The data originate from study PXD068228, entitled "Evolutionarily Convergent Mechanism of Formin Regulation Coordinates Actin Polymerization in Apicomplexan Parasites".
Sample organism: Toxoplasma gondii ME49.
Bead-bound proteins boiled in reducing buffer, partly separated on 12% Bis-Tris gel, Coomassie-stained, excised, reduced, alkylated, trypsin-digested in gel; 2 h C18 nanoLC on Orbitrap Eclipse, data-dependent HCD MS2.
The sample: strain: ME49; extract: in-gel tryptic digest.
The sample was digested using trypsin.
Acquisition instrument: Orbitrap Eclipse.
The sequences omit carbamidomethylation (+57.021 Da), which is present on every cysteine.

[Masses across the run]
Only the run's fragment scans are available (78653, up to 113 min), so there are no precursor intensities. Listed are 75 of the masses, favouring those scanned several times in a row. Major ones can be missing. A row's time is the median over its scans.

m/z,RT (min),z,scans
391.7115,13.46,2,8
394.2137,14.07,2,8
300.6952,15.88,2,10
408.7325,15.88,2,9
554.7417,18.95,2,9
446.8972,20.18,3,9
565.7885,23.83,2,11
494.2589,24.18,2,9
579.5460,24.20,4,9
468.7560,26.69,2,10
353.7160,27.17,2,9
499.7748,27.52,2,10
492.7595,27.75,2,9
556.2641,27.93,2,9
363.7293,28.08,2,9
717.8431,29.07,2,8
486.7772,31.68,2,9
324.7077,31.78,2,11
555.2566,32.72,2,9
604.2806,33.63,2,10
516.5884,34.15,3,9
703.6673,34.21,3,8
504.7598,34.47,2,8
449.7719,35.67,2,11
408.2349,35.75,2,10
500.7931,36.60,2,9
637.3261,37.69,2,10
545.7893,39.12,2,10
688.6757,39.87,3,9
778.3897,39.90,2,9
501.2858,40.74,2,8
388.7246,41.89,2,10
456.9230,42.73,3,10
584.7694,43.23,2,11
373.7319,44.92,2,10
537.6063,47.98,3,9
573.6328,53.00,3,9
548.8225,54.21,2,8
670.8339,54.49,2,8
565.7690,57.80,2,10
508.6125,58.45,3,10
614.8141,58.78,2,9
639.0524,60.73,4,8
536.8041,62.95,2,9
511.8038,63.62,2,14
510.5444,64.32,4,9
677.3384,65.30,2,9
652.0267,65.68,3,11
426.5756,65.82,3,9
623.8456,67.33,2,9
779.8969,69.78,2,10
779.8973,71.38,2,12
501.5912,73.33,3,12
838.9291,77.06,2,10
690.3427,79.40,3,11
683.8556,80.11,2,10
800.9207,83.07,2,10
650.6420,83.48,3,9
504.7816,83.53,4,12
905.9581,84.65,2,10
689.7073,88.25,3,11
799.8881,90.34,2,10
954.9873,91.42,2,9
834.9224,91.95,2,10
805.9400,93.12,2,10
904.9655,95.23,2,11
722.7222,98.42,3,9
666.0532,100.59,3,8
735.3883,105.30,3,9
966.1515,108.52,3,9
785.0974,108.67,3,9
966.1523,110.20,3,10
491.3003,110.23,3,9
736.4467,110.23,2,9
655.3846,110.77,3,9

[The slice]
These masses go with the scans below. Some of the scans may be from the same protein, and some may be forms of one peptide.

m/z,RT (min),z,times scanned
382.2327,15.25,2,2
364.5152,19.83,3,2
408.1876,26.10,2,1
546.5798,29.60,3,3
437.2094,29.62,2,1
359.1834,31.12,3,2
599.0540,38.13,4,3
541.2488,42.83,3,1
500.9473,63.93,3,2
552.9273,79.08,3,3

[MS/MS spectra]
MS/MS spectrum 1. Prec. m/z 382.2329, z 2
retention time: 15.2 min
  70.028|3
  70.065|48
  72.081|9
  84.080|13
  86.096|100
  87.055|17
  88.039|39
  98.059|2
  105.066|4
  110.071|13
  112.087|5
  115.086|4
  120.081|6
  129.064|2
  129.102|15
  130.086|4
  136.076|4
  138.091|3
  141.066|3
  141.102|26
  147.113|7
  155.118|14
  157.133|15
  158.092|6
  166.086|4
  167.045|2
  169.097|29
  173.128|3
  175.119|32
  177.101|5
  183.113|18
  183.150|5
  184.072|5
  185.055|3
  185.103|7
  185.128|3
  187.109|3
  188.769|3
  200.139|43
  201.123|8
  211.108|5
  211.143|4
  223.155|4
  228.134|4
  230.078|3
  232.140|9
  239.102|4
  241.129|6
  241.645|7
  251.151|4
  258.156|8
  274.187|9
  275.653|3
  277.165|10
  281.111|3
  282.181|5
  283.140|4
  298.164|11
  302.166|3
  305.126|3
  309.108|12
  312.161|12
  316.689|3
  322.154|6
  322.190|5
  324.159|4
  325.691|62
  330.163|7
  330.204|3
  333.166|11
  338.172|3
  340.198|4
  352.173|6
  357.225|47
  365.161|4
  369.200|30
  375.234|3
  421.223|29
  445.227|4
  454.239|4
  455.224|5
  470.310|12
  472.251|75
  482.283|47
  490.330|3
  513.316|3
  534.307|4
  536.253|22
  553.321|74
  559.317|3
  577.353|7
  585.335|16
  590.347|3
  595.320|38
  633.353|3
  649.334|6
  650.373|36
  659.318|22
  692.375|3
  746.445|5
Annotation:
- y1 +R, 175.12
- y2 +G, 232.14
- y3 +H, 369.20
- y4 +L, 482.28
- y4^2, 241.65
- y5 +A, 553.32
- y5^2, 277.17
- y6 +P, 650.37
- y6^2, 325.69
- b2 +IP, 211.14
- b3 +A, 282.18
- y1-NH3, 158.09
- y3-NH3, 352.17
- y6-NH3, 633.35
- a2, 183.15
- internal-ALH, 322.19
- immonium P, 70.07
- immonium L/I, 86.10
- immonium H, 110.07
- immonium R-NH3, 112.09
Sequence: IPALHGR
Assignment confidence: 99%
Protein: N-acetylgalactosaminide beta-1,3-galactosyltransferase (TGME49_239752, S8FAQ9)

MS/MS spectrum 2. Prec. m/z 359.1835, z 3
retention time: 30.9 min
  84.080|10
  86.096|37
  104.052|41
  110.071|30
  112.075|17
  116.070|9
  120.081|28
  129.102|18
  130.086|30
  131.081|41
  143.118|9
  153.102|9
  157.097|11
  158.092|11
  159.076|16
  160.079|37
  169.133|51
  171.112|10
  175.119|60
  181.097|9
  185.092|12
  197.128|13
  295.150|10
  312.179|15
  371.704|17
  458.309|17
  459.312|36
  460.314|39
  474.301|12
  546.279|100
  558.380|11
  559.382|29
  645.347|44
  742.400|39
Annotation:
- y1 +R, 175.12
- y2 +H, 312.18
- y4 +SF, 546.28
- y5 +V, 645.35
- y6 +P, 742.40
- y6^2, 371.70
- y1-NH3, 158.09
- y2-NH3, 295.15
- internal-PV-CO, 169.13
- internal-PV, 197.13
- immonium M, 104.05
- immonium H, 110.07
- immonium F, 120.08
Sequence: MTTPVSFHR
Assignment confidence: 99%
Protein: N-acetylgalactosaminide beta-1,3-galactosyltransferase (TGME49_239752, S8FAQ9)

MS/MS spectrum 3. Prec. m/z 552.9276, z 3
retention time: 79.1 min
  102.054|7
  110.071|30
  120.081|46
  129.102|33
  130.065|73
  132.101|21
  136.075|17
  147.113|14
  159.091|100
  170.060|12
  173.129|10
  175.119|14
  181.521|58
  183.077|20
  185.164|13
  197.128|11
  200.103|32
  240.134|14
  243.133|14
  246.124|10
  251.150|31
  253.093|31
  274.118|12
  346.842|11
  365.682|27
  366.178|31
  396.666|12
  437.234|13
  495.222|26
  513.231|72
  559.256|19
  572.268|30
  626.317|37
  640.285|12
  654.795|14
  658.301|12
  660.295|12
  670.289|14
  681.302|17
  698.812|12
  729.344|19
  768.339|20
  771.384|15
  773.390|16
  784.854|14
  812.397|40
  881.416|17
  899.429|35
Annotation:
- y1 +L, 132.10
- y4 +HDE, 513.23
- y5 +L, 626.32
- y6 +W, 812.40
- y7 +S, 899.43
- y11^2, 729.34
- b2 +AQ, 200.10
- b5 +KED, 572.27
- b11^2, 698.81
- y2-H2O, 243.13
- y4-H2O, 495.22
- y7-H2O, 881.42
- y12-NH3^2, 784.85
- b2-NH3, 183.08
- internal-WS-CO, 246.12
- internal-LH, 251.15
- internal-HD, 253.09
- internal-WS, 274.12
- internal-LHD, 366.18
- internal-WLH, 437.23
- internal-KEDW, 559.26
- immonium E, 102.05
- immonium H, 110.07
- immonium W, 159.09
Sequence: AQKEDWSWLHDEL
Assignment confidence: 99%
Protein: N-acetylgalactosaminide beta-1,3-galactosyltransferase (TGME49_239752, S8FAQ9)

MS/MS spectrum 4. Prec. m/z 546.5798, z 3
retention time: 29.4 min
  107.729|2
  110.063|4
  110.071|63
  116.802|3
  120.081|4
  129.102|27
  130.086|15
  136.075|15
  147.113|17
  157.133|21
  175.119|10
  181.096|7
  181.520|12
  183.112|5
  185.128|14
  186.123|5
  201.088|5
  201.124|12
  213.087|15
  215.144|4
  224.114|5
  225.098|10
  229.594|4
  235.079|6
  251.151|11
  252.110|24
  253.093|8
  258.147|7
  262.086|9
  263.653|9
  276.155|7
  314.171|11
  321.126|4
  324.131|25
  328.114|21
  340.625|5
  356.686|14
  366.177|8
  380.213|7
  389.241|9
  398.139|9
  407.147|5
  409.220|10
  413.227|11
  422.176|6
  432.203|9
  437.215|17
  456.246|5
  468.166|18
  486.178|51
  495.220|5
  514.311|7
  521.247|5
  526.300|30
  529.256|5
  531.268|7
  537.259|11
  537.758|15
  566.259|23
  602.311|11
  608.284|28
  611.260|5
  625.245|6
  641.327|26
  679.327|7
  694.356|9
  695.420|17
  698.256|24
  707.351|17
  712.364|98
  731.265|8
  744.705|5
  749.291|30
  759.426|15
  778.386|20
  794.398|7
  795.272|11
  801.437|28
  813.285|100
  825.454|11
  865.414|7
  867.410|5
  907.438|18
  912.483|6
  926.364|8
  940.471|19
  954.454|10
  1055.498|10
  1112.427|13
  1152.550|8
Annotation:
- y1 +K, 147.11
- y2 +E, 276.16
- y3 +L, 389.24
- y4 +H, 526.30
- y4^2, 263.65
- y5 +D, 641.33
- y6 +A, 712.36
- y6^2, 356.69
- y7 +I, 825.45
- y7^2, 413.23
- y8 +D, 940.47
- y9 +D, 1055.50
- y10 +P, 1152.55
- b2 +HN, 252.11
- b4 +M[+15.9949]S, 486.18
- b6 +PD, 698.26
- b7 +D, 813.29
- b7^2, 407.15
- b8 +I, 926.36
- b10 +AD, 1112.43
- b11^2 +H, 625.25
- y1-H2O, 129.10
- y1-NH3, 130.09
- y2-H2O, 258.15
- y6-H2O, 694.36
- b2-NH3, 235.08
- b4-CH4SO, 422.18
- b4-H2O, 468.17
- b6-H2O^2, 340.63
- b7-CH4SO, 749.29
- b7-H2O, 795.27
- b7-H2O^2, 398.14
- a2, 224.11
- internal-IA-CO, 157.13
- internal-IA, 185.13
- internal-PD, 213.09
- internal-DH-CO, 225.10
- internal-HL, 251.15
- internal-DH, 253.09
- internal-NM[+15.9949], 262.09
- internal-ADH, 324.13
- internal-PDD, 328.11
- internal-DHL, 366.18
- internal-IADH, 437.22
- internal-DHLE, 495.22
- immonium H, 110.07
Sequence: HNM[+15.9949]SPDDIADHLEK
Assignment confidence: 99%
Protein: N-acetylgalactosaminide beta-1,3-galactosyltransferase (TGME49_239752, S8FAQ9)

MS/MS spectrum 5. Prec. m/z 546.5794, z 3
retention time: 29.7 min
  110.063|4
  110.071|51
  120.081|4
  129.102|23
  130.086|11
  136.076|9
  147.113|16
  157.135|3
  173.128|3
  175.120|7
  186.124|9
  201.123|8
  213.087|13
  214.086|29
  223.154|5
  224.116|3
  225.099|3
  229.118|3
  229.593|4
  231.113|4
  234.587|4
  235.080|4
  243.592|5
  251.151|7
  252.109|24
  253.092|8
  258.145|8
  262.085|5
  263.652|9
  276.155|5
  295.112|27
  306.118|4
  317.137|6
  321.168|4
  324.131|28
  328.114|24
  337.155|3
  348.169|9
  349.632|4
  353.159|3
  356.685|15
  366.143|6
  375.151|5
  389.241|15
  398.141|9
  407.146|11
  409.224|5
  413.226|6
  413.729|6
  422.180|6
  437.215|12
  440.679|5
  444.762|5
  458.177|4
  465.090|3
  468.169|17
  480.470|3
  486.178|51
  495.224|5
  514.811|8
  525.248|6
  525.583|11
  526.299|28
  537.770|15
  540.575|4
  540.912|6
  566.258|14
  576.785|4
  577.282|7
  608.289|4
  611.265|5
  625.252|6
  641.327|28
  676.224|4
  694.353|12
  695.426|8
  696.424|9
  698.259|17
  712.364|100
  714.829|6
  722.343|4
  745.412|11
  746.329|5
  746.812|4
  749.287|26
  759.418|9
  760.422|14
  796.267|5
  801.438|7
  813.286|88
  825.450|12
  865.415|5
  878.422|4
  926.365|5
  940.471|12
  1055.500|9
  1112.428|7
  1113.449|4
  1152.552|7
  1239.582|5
Same precursor as scan 4 and at about the same time. Shared peaks include that scan's y5, y6, y6^2, y7, y7^2, y8, y9 and y10.
Annotation:
- y1 +K, 147.11
- y2 +E, 276.16
- y3 +L, 389.24
- y4 +H, 526.30
- y4^2, 263.65
- y5 +D, 641.33
- y5^2, 321.17
- y6 +A, 712.36
- y6^2, 356.69
- y7 +I, 825.45
- y7^2, 413.23
- y8 +D, 940.47
- y9 +D, 1055.50
- y10 +P, 1152.55
- y10^2, 576.79
- y11 +S, 1239.58
- b2 +HN, 252.11
- b4 +M[+15.9949]S, 486.18
- b4^2, 243.59
- b6 +PD, 698.26
- b6^2, 349.63
- b7 +D, 813.29
- b7^2, 407.15
- b8 +I, 926.37
- b10 +AD, 1112.43
- b11^2 +H, 625.25
- y1-H2O, 129.10
- y1-NH3, 130.09
- y2-H2O, 258.15
- y6-H2O, 694.35
- y6-NH3^2, 348.17
- b2-NH3, 235.08
- b4-CH4SO, 422.18
- b4-H2O, 468.17
- b4-H2O^2, 234.59
- b7-CH4SO, 749.29
- b7-NH3, 796.27
- b7-H2O^2, 398.14
- a2, 224.12
- p-CH4SO^3, 525.25
- p-H2O^3, 540.58
- p-NH3^3, 540.91
- internal-DI-CO, 201.12
- internal-PD, 213.09
- internal-HL-CO, 223.15
- internal-DH-CO, 225.10
- internal-DI, 229.12
- internal-HL, 251.15
- internal-DH, 253.09
- internal-NM[+15.9949], 262.09
- internal-ADH, 324.13
- internal-PDD, 328.11
- internal-IADH, 437.22
- internal-DHLE, 495.22
- immonium H, 110.07
- p-CH4SO^3 M+1, 525.58
Sequence: HNM[+15.9949]SPDDIADHLEK
Assignment confidence: 99%
Protein: N-acetylgalactosaminide beta-1,3-galactosyltransferase (TGME49_239752, S8FAQ9)

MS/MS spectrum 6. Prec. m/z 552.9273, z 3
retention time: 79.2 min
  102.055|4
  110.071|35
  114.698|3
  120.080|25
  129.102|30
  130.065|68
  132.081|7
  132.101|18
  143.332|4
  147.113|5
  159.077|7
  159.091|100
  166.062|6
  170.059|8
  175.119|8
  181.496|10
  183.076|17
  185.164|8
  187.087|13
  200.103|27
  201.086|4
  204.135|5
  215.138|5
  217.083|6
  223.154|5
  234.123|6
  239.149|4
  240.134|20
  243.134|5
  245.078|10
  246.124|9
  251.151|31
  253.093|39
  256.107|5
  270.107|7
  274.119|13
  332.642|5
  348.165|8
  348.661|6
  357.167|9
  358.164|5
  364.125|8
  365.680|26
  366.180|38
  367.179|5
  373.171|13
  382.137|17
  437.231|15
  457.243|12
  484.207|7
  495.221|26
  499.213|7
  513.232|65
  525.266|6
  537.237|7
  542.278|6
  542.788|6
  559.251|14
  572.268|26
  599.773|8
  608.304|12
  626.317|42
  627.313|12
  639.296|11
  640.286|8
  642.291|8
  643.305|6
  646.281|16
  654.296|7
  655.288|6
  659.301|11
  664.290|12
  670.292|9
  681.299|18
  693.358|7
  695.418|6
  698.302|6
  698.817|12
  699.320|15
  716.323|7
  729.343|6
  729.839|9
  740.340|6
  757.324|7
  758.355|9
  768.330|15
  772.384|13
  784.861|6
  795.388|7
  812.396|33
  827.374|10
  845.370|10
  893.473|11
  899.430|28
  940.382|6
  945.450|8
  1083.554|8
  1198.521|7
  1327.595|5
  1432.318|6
The same precursor as scan 3 and at about the same time. The peaks in common include scan 3's b5, b11^2, y1, y4, y5, y6, y7 and y11^2.
Annotation:
- y1 +L, 132.10
- y4 +HDE, 513.23
- y5 +L, 626.32
- y6 +W, 812.40
- y7 +S, 899.43
- y11^2, 729.34
- b2 +AQ, 200.10
- b4 +KE, 457.24
- b5 +D, 572.27
- b6 +W, 758.36
- b7 +S, 845.37
- b11^2, 698.82
- y2-H2O, 243.13
- y3-H2O, 358.16
- y4-H2O, 495.22
- y5-H2O, 608.30
- y12-NH3^2, 784.86
- b2-NH3, 183.08
- b6-H2O, 740.34
- b7-H2O, 827.37
- internal-HDE-H2O, 364.13
- internal-LHD, 366.18
- internal-KED, 373.17
- internal-HDE, 382.14
- internal-WLH, 437.23
- internal-KEDW, 559.25
- immonium E, 102.06
- immonium H, 110.07
- immonium W, 159.09
- b11^2 M+1, 699.32
- y11^2 M+1, 729.84
Sequence: AQKEDWSWLHDEL
Assignment confidence: 99%
Protein: N-acetylgalactosaminide beta-1,3-galactosyltransferase (TGME49_239752, S8FAQ9)

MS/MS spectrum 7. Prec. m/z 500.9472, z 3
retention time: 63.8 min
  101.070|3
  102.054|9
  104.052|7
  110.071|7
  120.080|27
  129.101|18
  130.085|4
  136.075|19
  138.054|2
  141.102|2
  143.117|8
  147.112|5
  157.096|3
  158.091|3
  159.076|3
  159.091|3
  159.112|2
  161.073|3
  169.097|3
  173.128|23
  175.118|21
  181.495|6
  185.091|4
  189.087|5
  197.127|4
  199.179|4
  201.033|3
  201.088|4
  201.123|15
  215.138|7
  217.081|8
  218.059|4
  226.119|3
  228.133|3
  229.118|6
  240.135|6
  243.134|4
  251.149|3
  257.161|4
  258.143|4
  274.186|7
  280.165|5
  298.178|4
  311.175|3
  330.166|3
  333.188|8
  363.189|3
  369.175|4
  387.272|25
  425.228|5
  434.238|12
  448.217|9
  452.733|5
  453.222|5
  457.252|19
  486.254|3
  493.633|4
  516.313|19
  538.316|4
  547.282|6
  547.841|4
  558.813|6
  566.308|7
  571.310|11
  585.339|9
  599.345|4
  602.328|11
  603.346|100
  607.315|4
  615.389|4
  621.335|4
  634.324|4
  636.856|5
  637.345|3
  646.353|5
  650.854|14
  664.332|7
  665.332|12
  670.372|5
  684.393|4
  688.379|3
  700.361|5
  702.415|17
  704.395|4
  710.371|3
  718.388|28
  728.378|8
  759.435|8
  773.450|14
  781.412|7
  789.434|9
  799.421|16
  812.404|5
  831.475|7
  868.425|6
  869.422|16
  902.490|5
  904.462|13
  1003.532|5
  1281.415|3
Annotation:
- y1 +R, 175.12
- y2 +V, 274.19
- y3 +I, 387.27
- y4 +E, 516.31
- y5 +S, 603.35
- y6 +V, 702.42
- y7 +A, 773.45
- y8 +E, 902.49
- y11^2 +KEL, 636.86
- b2 +VE, 229.12
- b4 +KE, 486.25
- b5 +L, 599.35
- b6 +E, 728.38
- b7 +A, 799.42
- y1-NH3, 158.09
- y2-NH3, 257.16
- y5-H2O, 585.34
- y6-H2O, 684.39
- b6-H2O, 710.37
- b7-H2O, 781.41
- a2, 201.12
- internal-AVS-H2O, 240.14
- internal-AVS, 258.14
- internal-SEI, 330.17
- immonium E, 102.05
Sequence: VEKELEAVSEIVR
Assignment confidence: 99%
Protein: Synaptobrevin protein (TGME49_248100, S8G0D6)

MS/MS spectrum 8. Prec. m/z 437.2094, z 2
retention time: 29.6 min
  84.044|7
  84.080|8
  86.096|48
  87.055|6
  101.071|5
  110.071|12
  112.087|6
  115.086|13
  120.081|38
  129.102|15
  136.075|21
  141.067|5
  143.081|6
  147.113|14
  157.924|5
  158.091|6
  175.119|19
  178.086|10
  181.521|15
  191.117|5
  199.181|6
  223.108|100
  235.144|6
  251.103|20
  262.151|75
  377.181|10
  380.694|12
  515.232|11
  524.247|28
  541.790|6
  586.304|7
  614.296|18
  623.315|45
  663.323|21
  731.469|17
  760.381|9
Annotation:
- y1 +R, 175.12
- y2 +S, 262.15
- y3 +D, 377.18
- y4 +F, 524.25
- y5 +V, 623.32
- b2 +SY, 251.10
- y1-NH3, 158.09
- a2, 223.11
- immonium R-NH3, 112.09
- immonium F, 120.08
- immonium Y, 136.08
Sequence: SYVFDSR
Assignment confidence: 99%
Protein: Synaptobrevin protein (TGME49_248100, S8G0D6)

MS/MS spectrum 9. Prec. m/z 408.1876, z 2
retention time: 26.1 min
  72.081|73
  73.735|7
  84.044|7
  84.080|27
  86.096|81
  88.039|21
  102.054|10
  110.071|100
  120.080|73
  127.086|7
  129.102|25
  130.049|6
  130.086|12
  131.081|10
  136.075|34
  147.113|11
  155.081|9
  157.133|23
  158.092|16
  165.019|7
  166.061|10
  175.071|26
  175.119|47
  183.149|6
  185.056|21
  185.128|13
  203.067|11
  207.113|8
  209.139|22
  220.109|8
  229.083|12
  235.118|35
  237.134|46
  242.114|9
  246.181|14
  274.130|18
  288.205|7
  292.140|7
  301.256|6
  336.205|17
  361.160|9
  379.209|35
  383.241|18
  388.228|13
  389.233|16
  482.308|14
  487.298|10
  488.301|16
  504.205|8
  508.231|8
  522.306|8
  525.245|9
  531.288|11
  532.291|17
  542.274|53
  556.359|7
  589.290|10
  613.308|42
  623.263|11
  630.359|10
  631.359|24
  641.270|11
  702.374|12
Annotation:
- y1 +R, 175.12
- y3 +GF, 379.21
- y4 +Y, 542.27
- y5 +A, 613.31
- b2 +DS, 203.07
- y1-NH3, 158.09
- y4-NH3, 525.25
- b2-H2O, 185.06
- a1, 88.04
- a2, 175.07
- immonium F, 120.08
- immonium Y, 136.08
Sequence: DSAYGFR
Assignment confidence: 70%
Protein: Synaptobrevin protein (TGME49_248100, S8G0D6), if the peptide is right

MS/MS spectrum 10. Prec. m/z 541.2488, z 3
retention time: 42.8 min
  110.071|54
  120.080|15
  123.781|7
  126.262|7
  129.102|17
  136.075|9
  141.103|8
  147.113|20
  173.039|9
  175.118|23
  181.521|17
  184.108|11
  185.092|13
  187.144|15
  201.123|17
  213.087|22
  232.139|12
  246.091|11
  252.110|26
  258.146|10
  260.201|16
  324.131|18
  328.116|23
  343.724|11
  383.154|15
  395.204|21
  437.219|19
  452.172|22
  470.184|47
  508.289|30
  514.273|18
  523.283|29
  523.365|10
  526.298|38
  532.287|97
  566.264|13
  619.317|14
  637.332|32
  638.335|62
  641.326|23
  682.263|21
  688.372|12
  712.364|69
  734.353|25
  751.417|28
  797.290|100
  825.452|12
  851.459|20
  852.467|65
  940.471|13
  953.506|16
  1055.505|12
Relative to scan 5, this peptide measures about 15.99 Da lighter. Shared peaks include scan 5's b2, y1, y4, y5, y6, y7, y8 and y9. Shifted by that mass: scan 5's b4 to 470.18, b6 to 682.26, b7 to 797.29.
Annotation:
- y1 +K, 147.11
- y4 +HLE, 526.30
- y5 +D, 641.33
- y6 +A, 712.36
- y7 +I, 825.45
- y8 +D, 940.47
- y9 +D, 1055.51
- b2 +HN, 252.11
- b3 +M, 383.15
- b4 +S, 470.18
- b6 +PD, 682.26
- b7 +D, 797.29
- y1-H2O, 129.10
- y2-H2O, 258.15
- y4-H2O, 508.29
- b4-H2O, 452.17
- internal-SP, 185.09
- internal-PD, 213.09
- internal-NM, 246.09
- internal-ADH, 324.13
- internal-PDD, 328.12
- immonium H, 110.07
Sequence: HNMSPDDIADHLEK
Assignment confidence: 99%
Protein: N-acetylgalactosaminide beta-1,3-galactosyltransferase (TGME49_239752, S8FAQ9)

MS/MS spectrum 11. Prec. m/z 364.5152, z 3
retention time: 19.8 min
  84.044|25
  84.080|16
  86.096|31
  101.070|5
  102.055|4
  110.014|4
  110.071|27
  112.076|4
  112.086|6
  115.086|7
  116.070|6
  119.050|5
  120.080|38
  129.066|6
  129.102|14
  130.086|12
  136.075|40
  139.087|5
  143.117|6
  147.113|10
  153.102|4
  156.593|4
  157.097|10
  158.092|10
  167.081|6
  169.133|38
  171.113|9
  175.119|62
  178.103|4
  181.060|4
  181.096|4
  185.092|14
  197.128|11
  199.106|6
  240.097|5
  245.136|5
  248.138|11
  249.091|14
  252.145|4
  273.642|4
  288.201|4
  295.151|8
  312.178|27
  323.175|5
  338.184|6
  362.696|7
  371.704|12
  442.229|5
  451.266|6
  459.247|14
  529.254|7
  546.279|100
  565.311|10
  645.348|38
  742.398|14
Relative to scan 2, the neutral mass is about 16.00 Da heavier. Shared peaks include that scan's y1, y2, y4, y5, y6 and y6^2.
Annotation:
- y1 +R, 175.12
- y2 +H, 312.18
- y2^2, 156.59
- y3 +F, 459.25
- y4 +S, 546.28
- y4^2, 273.64
- y5 +V, 645.35
- y5^2, 323.18
- y6 +P, 742.40
- y6^2, 371.70
- y6^3, 248.14
- b2 +M[+15.9949]T, 249.09
- y1-NH3, 158.09
- y2-NH3, 295.15
- y4-NH3, 529.25
- y6-H2O^2, 362.70
- b2-CH4SO, 185.09
- internal-PV-CO, 169.13
- internal-TP-CO, 171.11
- internal-TP-H2O, 181.10
- internal-PV, 197.13
- internal-TP, 199.11
- immonium H, 110.07
- immonium R-NH3, 112.09
- immonium F, 120.08
Sequence: M[+15.9949]TTPVSFHR
Assignment confidence: 99%
Protein: N-acetylgalactosaminide beta-1,3-galactosyltransferase (TGME49_239752, S8FAQ9)

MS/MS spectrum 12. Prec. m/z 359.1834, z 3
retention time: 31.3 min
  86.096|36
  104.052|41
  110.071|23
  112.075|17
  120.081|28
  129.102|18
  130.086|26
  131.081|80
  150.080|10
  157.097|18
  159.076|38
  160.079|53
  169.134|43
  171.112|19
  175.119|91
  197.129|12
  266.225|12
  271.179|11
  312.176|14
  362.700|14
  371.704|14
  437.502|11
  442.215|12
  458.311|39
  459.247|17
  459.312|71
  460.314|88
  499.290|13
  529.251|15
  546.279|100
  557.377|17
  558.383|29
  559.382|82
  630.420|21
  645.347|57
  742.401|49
Same precursor as scan 2 and at about the same time. The peaks in common include scan 2's y1, y2, y4, y5, y6 and y6^2.
Annotation:
- y1 +R, 175.12
- y2 +H, 312.18
- y3 +F, 459.25
- y4 +S, 546.28
- y5 +V, 645.35
- y6 +P, 742.40
- y6^2, 371.70
- y3-NH3, 442.22
- y4-NH3, 529.25
- y6-H2O^2, 362.70
- immonium M, 104.05
- immonium H, 110.07
- immonium F, 120.08
Sequence: MTTPVSFHR
Assignment confidence: 99%
Protein: N-acetylgalactosaminide beta-1,3-galactosyltransferase (TGME49_239752, S8FAQ9)

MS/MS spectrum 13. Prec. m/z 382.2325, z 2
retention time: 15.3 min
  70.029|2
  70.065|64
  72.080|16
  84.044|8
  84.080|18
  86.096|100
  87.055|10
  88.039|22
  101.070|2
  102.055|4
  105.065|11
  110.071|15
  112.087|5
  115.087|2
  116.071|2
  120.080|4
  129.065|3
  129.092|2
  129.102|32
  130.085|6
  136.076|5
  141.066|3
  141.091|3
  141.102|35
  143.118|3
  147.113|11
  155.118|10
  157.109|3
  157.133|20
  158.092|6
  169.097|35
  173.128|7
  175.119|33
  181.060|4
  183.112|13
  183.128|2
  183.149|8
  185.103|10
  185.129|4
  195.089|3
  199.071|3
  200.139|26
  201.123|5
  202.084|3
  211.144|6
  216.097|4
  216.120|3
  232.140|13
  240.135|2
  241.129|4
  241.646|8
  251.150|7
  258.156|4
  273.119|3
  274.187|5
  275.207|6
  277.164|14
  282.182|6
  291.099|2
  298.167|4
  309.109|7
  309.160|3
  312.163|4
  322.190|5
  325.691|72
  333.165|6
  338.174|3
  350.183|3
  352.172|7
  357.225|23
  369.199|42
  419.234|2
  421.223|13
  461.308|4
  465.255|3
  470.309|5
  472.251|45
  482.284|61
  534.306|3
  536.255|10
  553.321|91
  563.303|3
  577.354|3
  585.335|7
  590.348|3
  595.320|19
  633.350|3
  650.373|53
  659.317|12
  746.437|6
The same precursor as scan 1 and at about the same time. Recurring here: that scan's y2, y3, y4, y4^2, y5, y5^2, y6 and y6^2.
Annotation:
- y1 +R, 175.12
- y2 +G, 232.14
- y3 +H, 369.20
- y4 +L, 482.28
- y4^2, 241.65
- y5 +A, 553.32
- y5^2, 277.16
- y6 +P, 650.37
- y6^2, 325.69
- b2 +IP, 211.14
- b3 +A, 282.18
- y1-H2O, 157.11
- y1-NH3, 158.09
- y3-NH3, 352.17
- y4-NH3, 465.26
- y6-NH3, 633.35
- a2, 183.15
- internal-PA-CO, 141.10
- internal-AL-CO, 157.13
- internal-PA, 169.10
- internal-AL, 185.13
- internal-HG, 195.09
- internal-LH, 251.15
- internal-ALH, 322.19
- immonium P, 70.07
- immonium L/I, 86.10
- immonium H, 110.07
- immonium R-NH3, 112.09
Sequence: IPALHGR
Assignment confidence: 99%
Protein: N-acetylgalactosaminide beta-1,3-galactosyltransferase (TGME49_239752, S8FAQ9)

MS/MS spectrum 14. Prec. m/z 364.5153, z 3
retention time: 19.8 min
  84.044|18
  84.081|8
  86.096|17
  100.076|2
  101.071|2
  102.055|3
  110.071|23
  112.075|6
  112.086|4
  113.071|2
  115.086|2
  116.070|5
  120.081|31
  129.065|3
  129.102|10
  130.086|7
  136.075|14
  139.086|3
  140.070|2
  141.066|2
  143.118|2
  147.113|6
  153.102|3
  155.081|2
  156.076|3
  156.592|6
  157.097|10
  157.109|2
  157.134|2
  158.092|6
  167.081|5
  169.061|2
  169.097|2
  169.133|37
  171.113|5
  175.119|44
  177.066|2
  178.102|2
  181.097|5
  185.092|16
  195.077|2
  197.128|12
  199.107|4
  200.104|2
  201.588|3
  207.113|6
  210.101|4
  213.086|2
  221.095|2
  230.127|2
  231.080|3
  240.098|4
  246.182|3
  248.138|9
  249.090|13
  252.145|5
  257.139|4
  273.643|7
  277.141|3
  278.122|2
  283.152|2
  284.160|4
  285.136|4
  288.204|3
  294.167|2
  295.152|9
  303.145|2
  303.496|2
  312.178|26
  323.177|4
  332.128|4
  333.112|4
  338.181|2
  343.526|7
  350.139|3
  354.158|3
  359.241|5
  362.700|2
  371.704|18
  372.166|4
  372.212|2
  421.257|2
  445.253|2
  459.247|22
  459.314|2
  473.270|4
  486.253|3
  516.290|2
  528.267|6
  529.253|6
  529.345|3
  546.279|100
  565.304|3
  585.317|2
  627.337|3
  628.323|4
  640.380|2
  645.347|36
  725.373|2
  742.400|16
The same precursor as scan 11 and at about the same time. Recurring here: scan 11's y3, y4, y4^2, y5, y5^2, y6, y6^2 and y6^3.
Annotation:
- y1 +R, 175.12
- y2 +H, 312.18
- y2^2, 156.59
- y3 +F, 459.25
- y3^2, 230.13
- y4 +S, 546.28
- y4^2, 273.64
- y5 +V, 645.35
- y5^2, 323.18
- y6 +P, 742.40
- y6^2, 371.70
- y6^3, 248.14
- b2 +M[+15.9949]T, 249.09
- b3 +T, 350.14
- y1-H2O, 157.11
- y1-NH3, 158.09
- y2-H2O, 294.17
- y2-NH3, 295.15
- y4-H2O, 528.27
- y4-NH3, 529.25
- y5-H2O, 627.34
- y5-NH3, 628.32
- y6-NH3, 725.37
- y6-H2O^2, 362.70
- b2-CH4SO, 185.09
- b2-H2O, 231.08
- b3-H2O, 332.13
- a2, 221.10
- internal-PV-CO, 169.13
- internal-TP-CO, 171.11
- internal-TP-H2O, 181.10
- internal-PV, 197.13
- internal-TP, 199.11
- internal-FH-CO, 257.14
- internal-PVS, 284.16
- internal-FH, 285.14
- internal-SFH-H2O, 354.16
- internal-SFH, 372.17
- immonium H, 110.07
- immonium R-NH3, 112.09
- immonium F, 120.08
Sequence: M[+15.9949]TTPVSFHR
Assignment confidence: 99%
Protein: N-acetylgalactosaminide beta-1,3-galactosyltransferase (TGME49_239752, S8FAQ9)

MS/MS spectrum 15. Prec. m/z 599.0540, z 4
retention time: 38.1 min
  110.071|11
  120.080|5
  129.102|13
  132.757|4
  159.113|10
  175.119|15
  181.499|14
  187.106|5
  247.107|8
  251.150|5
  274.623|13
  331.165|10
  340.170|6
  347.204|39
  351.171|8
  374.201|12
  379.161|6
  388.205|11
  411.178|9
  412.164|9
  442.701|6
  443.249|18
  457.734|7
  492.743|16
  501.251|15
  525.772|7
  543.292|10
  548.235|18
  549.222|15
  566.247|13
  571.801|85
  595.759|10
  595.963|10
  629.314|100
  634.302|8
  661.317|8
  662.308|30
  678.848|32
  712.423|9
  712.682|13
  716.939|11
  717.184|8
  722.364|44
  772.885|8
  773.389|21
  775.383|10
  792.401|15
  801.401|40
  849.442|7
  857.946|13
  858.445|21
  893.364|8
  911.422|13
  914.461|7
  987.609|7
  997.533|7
Annotation:
- y1 +R, 175.12
- y3 +AT, 347.20
- y8^2, 443.25
- y10^2 +AE, 543.29
- y11^2 +G, 571.80
- y12^2 +D, 629.31
- y13^2 +V, 678.85
- y14^2 +S, 722.36
- y15^2 +T, 772.89
- y16^2 +G, 801.40
- y17^2 +L, 857.95
- b4, 566.25
- b5^2 +L, 340.17
- b7 +LG, 849.44
- b3-H2O, 411.18
- b3-NH3, 412.16
- b4-H2O, 548.24
- b4-NH3, 549.22
- b4-H2O^2, 274.62
- b5-H2O, 661.32
- b5-NH3, 662.31
- b5-H2O^2, 331.17
- b6-NH3, 775.38
- internal-SV-CO, 159.11
- internal-SV, 187.11
- internal-HL, 251.15
- immonium H, 110.07
- y17^2 M+1, 858.45
Sequence: QYHHLLGTSVDGAEVRPADATR
Assignment confidence: 99%
Protein: Synaptobrevin protein (TGME49_248100, S8G0D6)

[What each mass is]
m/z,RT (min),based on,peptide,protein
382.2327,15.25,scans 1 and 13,IPALHGR,"N-acetylgalactosaminide beta-1,3-galactosyltransferase (S8FAQ9)"
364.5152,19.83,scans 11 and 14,M[+15.9949]TTPVSFHR,"N-acetylgalactosaminide beta-1,3-galactosyltransferase (S8FAQ9)"
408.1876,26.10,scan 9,DSAYGFR (uncertain),"Synaptobrevin protein (S8G0D6), if the peptide is right"
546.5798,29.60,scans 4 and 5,HNM[+15.9949]SPDDIADHLEK,"N-acetylgalactosaminide beta-1,3-galactosyltransferase (S8FAQ9)"
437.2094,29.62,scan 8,SYVFDSR,Synaptobrevin protein (S8G0D6)
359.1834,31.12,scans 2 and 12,MTTPVSFHR,"N-acetylgalactosaminide beta-1,3-galactosyltransferase (S8FAQ9)"
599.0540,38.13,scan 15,QYHHLLGTSVDGAEVRPADATR,Synaptobrevin protein (S8G0D6)
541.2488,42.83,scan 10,HNMSPDDIADHLEK,"N-acetylgalactosaminide beta-1,3-galactosyltransferase (S8FAQ9)"
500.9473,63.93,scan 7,VEKELEAVSEIVR,Synaptobrevin protein (S8G0D6)
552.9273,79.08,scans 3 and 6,AQKEDWSWLHDEL,"N-acetylgalactosaminide beta-1,3-galactosyltransferase (S8FAQ9)"

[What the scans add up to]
- Scans 1, 2, 3, 4, 5, 6, 10, 11, 12, 13 and 14: 4 peptides of N-acetylgalactosaminide beta-1,3-galactosyltransferase (TGME49_239752, S8FAQ9). These scans cover residues 751-757, 774-782, 869-882 and 893-905 of its 905 residues.
- Scans 7, 8 and 15: 3 peptides of Synaptobrevin protein (TGME49_248100, S8G0D6). These scans cover residues 83-89, 126-147 and 170-182 of its 262 residues. Scan 9 may belong here too.